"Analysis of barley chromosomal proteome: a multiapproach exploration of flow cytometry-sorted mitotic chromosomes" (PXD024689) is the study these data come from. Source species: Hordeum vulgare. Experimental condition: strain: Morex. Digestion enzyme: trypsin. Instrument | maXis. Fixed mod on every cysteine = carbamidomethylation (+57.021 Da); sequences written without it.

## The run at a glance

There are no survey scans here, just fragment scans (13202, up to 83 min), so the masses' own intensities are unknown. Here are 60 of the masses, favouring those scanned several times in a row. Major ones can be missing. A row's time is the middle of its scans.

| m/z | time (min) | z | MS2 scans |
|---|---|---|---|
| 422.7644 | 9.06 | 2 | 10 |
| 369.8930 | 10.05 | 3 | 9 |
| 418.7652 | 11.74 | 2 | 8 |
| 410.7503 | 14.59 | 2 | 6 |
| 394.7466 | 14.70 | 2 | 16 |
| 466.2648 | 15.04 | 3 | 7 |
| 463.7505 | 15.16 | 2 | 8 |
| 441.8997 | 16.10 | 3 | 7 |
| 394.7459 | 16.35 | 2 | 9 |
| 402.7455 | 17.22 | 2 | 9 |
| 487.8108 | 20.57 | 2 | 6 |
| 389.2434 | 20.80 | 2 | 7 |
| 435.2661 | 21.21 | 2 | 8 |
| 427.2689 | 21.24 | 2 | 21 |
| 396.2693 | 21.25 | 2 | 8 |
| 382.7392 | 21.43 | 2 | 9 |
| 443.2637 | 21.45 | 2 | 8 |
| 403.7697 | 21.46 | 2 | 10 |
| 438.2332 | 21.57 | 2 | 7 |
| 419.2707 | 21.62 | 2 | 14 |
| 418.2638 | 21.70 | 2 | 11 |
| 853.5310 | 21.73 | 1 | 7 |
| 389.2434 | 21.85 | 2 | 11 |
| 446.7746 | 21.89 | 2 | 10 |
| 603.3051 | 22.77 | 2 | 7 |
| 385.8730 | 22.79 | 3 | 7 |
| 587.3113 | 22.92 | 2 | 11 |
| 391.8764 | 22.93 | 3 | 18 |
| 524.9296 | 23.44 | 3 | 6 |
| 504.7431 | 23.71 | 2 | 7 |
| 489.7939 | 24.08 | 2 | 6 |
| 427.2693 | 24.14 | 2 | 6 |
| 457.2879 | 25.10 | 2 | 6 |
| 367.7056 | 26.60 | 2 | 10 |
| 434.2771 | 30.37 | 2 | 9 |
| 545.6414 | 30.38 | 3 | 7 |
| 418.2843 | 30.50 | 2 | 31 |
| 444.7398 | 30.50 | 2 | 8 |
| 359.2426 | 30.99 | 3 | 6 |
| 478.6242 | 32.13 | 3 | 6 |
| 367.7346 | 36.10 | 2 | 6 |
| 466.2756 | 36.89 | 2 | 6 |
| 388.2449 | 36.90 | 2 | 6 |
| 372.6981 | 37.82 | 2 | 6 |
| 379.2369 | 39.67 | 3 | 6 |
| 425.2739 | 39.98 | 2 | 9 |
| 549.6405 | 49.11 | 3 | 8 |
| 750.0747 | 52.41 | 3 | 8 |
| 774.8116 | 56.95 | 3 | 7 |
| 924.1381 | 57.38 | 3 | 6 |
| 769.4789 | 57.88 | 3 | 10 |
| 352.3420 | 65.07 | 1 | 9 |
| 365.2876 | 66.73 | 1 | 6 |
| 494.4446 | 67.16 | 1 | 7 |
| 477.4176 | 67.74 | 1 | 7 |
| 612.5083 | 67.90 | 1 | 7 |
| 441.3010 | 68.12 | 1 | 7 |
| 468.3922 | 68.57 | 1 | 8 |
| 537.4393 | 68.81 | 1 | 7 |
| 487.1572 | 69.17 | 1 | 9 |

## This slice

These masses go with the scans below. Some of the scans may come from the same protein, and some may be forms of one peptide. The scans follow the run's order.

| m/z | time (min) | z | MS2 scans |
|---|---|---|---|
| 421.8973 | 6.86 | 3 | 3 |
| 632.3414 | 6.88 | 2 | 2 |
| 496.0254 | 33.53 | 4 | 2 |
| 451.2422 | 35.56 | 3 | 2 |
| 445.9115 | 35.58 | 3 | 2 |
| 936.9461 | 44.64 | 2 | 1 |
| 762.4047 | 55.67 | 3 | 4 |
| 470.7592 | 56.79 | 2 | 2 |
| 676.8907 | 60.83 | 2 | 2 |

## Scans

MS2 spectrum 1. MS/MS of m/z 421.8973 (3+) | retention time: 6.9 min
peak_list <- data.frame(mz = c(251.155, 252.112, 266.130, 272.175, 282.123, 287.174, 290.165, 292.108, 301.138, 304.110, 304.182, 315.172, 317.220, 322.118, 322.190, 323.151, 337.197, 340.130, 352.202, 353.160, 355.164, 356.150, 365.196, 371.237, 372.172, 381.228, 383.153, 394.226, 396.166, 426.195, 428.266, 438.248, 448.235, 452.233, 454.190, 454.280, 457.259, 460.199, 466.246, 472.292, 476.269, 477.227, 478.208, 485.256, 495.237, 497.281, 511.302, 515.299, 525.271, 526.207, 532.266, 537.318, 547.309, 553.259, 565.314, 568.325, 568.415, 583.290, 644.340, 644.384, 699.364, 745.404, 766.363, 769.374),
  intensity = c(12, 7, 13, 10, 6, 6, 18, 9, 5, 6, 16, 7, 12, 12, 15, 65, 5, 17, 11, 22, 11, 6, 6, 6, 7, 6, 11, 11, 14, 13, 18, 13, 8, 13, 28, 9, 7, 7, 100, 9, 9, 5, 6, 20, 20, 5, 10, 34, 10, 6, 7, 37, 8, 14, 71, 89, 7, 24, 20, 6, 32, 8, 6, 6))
Ions assigned: y(3) +AVK at 317.22 | y(4) +H at 454.28 | y(5) +G at 511.30 | y(6) +G at 568.33 | y(7) +M at 699.36 | b(2) +HI at 251.16 | b(3) +T at 352.20 | b(5) +GG at 466.25 | b(6) +V at 565.31 | b(5)-H2O at 448.24 | b(6)-H2O at 547.31 | a(5) at 438.25 | a(6) at 537.32 | int(GGH) at 252.11 | int(GGHA) at 323.15 | int(GHAV) at 365.20 | int(MGGH) at 383.15
Possible sequences:
1. HITGGVMGGHAVK | 0.99
From: Predicted protein (F2D527)

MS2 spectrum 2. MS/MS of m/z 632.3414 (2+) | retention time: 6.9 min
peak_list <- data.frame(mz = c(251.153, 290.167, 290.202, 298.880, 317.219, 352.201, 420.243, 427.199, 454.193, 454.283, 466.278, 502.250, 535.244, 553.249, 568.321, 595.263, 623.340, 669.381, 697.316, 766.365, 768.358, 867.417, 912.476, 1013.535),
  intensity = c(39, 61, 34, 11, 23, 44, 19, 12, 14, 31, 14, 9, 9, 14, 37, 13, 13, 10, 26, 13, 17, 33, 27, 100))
The same neutral mass as scan 1, in a different charge state and at about the same time. Recurring here: that scan's b(2), b(3), y(3), y(4) and y(6).
Ions assigned: y(3) +AVK at 317.22 | y(4) +H at 454.28 | y(6) +GG at 568.32 | y(10) at 912.48 | y(11) +T at 1013.54 | b(2) +HI at 251.15 | b(3) +T at 352.20 | precursor-H2O 2+ at 623.34
Possible sequences:
1. HITGGVMGGHAVK | 0.90
From: Predicted protein (F2D527)

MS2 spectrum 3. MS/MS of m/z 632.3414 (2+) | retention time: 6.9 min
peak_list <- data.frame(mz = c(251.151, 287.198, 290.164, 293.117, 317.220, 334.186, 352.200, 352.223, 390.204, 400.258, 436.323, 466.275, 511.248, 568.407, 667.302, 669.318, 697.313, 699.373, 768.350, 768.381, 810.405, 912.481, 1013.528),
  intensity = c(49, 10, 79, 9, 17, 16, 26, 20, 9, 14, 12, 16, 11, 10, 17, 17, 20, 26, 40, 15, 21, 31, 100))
Same precursor as scan 2 and at about the same time. Recurring here: scan 2's b(2), b(3), y(3), y(10) and y(11).
Ions assigned: y(3) +AVK at 317.22 | y(7) at 699.37 | y(10) +GGV at 912.48 | y(11) +T at 1013.53 | b(2) +HI at 251.15 | b(3) +T at 352.20 | b(9) at 810.41 | b(3)-H2O at 334.19
Possible sequences:
1. HITGGVMGGHAVK | 0.90
From: Predicted protein (F2D527)

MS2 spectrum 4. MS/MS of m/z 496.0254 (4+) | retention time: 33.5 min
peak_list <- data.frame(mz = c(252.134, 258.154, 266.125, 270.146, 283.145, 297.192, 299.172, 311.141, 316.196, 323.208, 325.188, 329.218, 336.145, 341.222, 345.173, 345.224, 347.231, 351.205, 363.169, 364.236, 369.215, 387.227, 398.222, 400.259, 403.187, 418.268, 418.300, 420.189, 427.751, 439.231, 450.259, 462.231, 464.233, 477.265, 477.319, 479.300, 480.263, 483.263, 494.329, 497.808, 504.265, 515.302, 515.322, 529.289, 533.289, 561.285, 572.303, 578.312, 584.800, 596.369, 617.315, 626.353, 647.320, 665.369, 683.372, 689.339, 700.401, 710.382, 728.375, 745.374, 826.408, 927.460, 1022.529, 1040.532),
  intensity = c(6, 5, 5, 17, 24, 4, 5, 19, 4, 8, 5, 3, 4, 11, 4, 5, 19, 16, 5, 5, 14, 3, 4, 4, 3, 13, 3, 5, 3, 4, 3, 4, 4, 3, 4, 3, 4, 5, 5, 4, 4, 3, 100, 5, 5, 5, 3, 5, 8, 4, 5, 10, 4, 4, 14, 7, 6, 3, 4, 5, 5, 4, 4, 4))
Ions assigned: y(3) +TVK at 347.23 | y(4) +A at 418.27 | y(5) +P at 515.32 | y(7) +GQ at 700.40 | b(2) +YF at 311.14 | b(4) +LH at 561.29 | b(5) +Q at 689.34 | b(5) 2+ at 345.17 | b(6) +H at 826.41 | b(7) +T at 927.46 | b(7) 2+ at 464.23 | b(8) +I at 1040.53 | b(9) 2+ +Q at 584.80 | y(3)-H2O at 329.22 | y(4)-H2O at 400.26 | y(6)-NH3 at 626.35 | y(7)-NH3 at 683.37 | b(8)-H2O at 1022.53 | a(2) at 283.15 | a(4) at 533.29 | int(PAT-H2O) at 252.13 | int(HQ) at 266.13 | int(PAT) at 270.15 | int(QLG) at 299.17 | int(PATV) at 369.22 | int(FLH) at 398.22 | int(HQH) at 403.19
Possible sequences:
1. YFLHQHTIQLGQPATVK | 0.99
From: Proteasome subunit beta (LOC123413517, F2DNE5)

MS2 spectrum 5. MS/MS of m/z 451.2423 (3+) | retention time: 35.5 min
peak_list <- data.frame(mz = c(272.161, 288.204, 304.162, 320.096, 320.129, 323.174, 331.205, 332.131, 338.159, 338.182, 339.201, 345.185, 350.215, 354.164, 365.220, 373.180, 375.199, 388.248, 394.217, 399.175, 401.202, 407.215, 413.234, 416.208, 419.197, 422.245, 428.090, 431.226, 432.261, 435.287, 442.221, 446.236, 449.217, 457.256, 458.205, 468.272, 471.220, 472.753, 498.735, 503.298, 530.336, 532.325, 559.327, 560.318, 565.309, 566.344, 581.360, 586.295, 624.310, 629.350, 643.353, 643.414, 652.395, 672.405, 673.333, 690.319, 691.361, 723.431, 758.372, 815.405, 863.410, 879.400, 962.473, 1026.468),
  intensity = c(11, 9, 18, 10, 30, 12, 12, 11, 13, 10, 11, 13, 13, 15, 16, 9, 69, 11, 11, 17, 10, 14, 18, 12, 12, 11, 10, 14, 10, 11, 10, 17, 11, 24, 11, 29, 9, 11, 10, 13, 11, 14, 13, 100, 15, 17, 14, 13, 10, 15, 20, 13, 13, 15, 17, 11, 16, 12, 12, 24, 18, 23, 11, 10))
Ions assigned: y(2) +ER at 304.16 | y(3) +A at 375.20 | y(4) +K at 503.30 | y(5) +G at 560.32 | y(8) +GDM[Oxidation] at 879.40 | y(9) +F at 1026.47 | b(5) at 530.34 | y(6)-CH4SO at 643.35 | y(6)-NH3 at 690.32 | y(8)-CH4SO at 815.41 | y(9)-CH4SO at 962.47 | int(VFGD) at 419.20
Possible sequences:
1. IIVFGDM[Oxidation]GKAER | 0.99
From: Purple acid phosphatase (F2D8A5)

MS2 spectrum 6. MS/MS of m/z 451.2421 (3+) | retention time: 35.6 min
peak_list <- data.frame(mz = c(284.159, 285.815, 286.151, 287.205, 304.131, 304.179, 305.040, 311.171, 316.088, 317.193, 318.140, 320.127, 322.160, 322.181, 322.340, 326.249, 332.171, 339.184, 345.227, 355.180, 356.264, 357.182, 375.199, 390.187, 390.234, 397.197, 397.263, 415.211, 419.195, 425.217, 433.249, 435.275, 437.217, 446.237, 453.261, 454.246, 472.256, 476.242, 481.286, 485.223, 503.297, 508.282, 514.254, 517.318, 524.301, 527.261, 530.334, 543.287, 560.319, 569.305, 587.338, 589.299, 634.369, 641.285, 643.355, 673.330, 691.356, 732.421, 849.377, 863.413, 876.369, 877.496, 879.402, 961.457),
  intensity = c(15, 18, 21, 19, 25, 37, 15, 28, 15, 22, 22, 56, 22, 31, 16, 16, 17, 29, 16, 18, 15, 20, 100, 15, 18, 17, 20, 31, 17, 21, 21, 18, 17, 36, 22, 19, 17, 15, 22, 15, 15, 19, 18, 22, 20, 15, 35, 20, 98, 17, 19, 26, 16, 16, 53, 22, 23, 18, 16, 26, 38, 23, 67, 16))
Same precursor as scan 5 and at about the same time. The peaks in common include that scan's b(5), y(3), y(4), y(5) and y(8).
Ions assigned: y(3) +AER at 375.20 | y(4) +K at 503.30 | y(5) +G at 560.32 | y(8) +GDM[Oxidation] at 879.40 | b(3) +IIV at 326.25 | b(5) +FG at 530.33 | b(11) 2+ at 589.30 | y(2)-H2O at 286.15 | y(3)-H2O at 357.18 | y(5)-NH3 at 543.29 | y(6)-CH4SO at 643.36 | int(FGD) at 320.13 | int(VFGD) at 419.20
Possible sequences:
1. IIVFGDM[Oxidation]GKAER | 0.99
From: Purple acid phosphatase (F2D8A5)

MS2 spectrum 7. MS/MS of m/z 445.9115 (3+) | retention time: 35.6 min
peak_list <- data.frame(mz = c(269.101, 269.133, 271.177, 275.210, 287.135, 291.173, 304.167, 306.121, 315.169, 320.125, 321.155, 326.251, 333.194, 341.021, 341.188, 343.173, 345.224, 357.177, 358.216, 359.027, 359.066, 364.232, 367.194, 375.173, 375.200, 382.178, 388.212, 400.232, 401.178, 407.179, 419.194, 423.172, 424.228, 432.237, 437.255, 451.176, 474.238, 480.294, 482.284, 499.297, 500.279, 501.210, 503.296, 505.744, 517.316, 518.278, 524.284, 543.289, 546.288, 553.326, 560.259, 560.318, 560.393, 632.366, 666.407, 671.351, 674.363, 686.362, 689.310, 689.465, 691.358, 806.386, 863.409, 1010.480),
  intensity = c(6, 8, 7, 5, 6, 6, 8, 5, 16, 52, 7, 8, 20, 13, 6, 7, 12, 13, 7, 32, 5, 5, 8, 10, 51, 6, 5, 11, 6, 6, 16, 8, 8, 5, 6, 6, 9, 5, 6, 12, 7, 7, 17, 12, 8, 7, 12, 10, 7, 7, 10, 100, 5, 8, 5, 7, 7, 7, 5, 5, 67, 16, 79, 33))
Relative to scan 6, the neutral mass is about 15.99 Da lighter. The peaks in common include that scan's b(3), y(3), y(4) and y(5). Moved by the same mass: scan 6's y(8) to 863.41.
Ions assigned: y(2) +ER at 304.17 | y(3) +A at 375.20 | y(4) +K at 503.30 | y(5) +G at 560.32 | y(6) +M at 691.36 | y(7) +D at 806.39 | y(8) +G at 863.41 | y(9) +F at 1010.48 | y(9) 2+ at 505.74 | b(3) +IIV at 326.25 | y(2)-NH3 at 287.14 | y(5)-NH3 at 543.29 | int(FGD) at 320.13 | int(VFGD) at 419.19
Possible sequences:
1. IIVFGDMGKAER | 0.99
From: Purple acid phosphatase (F2D8A5)

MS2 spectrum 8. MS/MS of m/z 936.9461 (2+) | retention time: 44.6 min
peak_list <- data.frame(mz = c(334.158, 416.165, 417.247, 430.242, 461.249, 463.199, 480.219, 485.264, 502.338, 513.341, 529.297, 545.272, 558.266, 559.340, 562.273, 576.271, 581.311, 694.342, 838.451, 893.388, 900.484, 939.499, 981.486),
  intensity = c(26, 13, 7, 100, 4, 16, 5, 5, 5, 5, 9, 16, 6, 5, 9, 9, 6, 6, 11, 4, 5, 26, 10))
Ions assigned: y(4) at 430.24 | y(5) +D at 545.27 | y(9) at 981.49 | b(2) +FW at 334.16 | b(3) +E at 463.20 | b(4) +V at 562.27
Possible sequences:
1. FWEVVCAEHGIDPTGR | 0.90
From: a variant or close relative of Tubulin beta chain (TUBB, P93176)

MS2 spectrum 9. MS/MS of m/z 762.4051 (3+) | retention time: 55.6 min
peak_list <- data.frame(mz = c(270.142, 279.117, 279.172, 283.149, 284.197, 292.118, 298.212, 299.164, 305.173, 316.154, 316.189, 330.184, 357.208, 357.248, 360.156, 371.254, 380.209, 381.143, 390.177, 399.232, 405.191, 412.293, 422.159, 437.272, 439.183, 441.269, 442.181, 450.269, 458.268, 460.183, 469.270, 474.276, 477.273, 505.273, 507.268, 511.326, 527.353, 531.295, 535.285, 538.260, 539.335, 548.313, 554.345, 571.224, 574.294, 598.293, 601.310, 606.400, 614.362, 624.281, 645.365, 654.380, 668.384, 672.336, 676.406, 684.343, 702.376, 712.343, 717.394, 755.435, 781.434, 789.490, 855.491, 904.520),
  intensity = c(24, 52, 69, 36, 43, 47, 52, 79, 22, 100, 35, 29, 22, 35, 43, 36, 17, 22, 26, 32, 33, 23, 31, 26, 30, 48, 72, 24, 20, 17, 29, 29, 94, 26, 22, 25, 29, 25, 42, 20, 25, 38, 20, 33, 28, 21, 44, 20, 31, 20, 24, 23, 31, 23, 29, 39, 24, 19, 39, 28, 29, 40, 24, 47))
Ions assigned: nothing assigned
Possible sequences: no confident match

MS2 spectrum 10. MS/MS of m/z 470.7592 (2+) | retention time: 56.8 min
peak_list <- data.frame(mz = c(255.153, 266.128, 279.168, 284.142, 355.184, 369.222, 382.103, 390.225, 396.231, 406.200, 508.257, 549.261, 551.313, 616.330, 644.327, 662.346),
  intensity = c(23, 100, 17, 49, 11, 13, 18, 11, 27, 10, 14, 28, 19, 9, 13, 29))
Ions assigned: y(2) +IF at 279.17 | b(2) +HQ at 266.13 | b(4) +PW at 549.26 | b(5) +L at 662.35 | b(5)-H2O at 644.33 | int(PW) at 284.14
Possible sequences:
1. HQPWLIF | 0.85
2. other | 0.15
From: Purple acid phosphatase (F2D8A5)

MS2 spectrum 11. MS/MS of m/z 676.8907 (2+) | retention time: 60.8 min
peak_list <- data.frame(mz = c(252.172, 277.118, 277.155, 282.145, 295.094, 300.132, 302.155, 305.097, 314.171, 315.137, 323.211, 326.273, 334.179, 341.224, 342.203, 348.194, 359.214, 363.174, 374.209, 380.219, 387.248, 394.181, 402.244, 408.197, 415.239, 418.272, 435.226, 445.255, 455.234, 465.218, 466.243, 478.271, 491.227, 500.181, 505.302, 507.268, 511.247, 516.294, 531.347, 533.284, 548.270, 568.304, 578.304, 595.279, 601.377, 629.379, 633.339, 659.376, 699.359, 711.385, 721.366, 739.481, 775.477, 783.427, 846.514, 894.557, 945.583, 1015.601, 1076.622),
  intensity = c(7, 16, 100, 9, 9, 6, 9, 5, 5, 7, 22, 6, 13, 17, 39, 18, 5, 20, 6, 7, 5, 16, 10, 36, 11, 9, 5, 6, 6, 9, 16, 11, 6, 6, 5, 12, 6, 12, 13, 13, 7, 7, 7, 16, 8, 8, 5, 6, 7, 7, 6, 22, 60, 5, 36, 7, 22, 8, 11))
Ions assigned: y(4) at 418.27 | y(7) +PFL at 775.48 | y(8) +A at 846.51 | y(9) +V at 945.58 | y(10) +M at 1076.62 | b(2) +LY at 277.16 | b(3) +M at 408.20 | b(4) +V at 507.27 | b(5) +A at 578.30 | int(MVA) at 302.16 | int(YMV) at 394.18 | int(VAPF) at 415.24 | int(YMVA) at 465.22
Possible sequences:
1. LYMVAPFLTGLK | 0.99
From: Nudix hydrolase domain-containing protein (LOC123402545, A0A8I6YF06)

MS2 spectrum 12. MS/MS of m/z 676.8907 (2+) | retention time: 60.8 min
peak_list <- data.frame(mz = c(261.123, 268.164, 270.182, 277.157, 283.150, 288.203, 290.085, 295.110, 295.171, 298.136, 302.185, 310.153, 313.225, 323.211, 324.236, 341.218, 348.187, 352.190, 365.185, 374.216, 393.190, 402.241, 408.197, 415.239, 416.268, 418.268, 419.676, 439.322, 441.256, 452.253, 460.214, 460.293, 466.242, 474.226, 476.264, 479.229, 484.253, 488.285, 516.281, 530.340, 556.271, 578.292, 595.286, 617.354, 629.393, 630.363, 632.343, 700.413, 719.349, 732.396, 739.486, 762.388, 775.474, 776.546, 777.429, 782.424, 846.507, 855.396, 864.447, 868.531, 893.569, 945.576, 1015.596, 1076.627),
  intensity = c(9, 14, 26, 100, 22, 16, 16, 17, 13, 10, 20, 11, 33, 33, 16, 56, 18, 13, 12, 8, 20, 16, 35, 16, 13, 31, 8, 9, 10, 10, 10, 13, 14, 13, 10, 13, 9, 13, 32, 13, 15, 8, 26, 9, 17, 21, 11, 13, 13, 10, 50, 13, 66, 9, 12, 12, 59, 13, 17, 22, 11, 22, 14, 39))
The same precursor as scan 11 and at about the same time. Shared peaks include that scan's b(2), b(3), b(5), y(4), y(7), y(8), y(9) and y(10).
Ions assigned: y(4) at 418.27 | y(7) +PFL at 775.47 | y(8) +A at 846.51 | y(9) +V at 945.58 | y(10) +M at 1076.63 | b(2) +LY at 277.16 | b(3) +M at 408.20 | b(5) +VA at 578.29 | y(8)-NH3 2+ at 415.24 | int(VAP) at 268.16 | int(PFLTG) at 516.28
Possible sequences:
1. LYMVAPFLTGLK | 0.90
From: Nudix hydrolase domain-containing protein (LOC123402545, A0A8I6YF06)

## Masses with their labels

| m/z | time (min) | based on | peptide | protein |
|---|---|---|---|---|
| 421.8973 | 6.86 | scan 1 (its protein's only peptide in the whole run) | HITGGVMGGHAVK | Predicted protein (F2D527) (rests on one peptide) |
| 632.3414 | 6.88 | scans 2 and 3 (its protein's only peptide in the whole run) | HITGGVMGGHAVK | Predicted protein (F2D527) (rests on one peptide) |
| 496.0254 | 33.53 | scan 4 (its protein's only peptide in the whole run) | YFLHQHTIQLGQPATVK | Proteasome subunit beta (F2DNE5) (rests on one peptide) |
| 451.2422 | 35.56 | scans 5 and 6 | IIVFGDM[Oxidation]GKAER | Purple acid phosphatase (F2D8A5) |
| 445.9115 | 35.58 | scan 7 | IIVFGDMGKAER | Purple acid phosphatase (F2D8A5) |
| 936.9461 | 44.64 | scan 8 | FWEVVCAEHGIDPTGR | a variant or close relative of TUBB |
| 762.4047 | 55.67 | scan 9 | unknown | - |
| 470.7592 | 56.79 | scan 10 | HQPWLIF | Purple acid phosphatase (F2D8A5) |
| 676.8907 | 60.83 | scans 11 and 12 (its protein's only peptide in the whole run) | LYMVAPFLTGLK | Nudix hydrolase domain-containing protein (A0A8I6YF06) (rests on one peptide) |

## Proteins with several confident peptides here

- Scans 5, 6, 7 and 10: 2 peptides of Purple acid phosphatase (F2D8A5). These scans cover residues 294-305 and 453-459 of its 617 residues.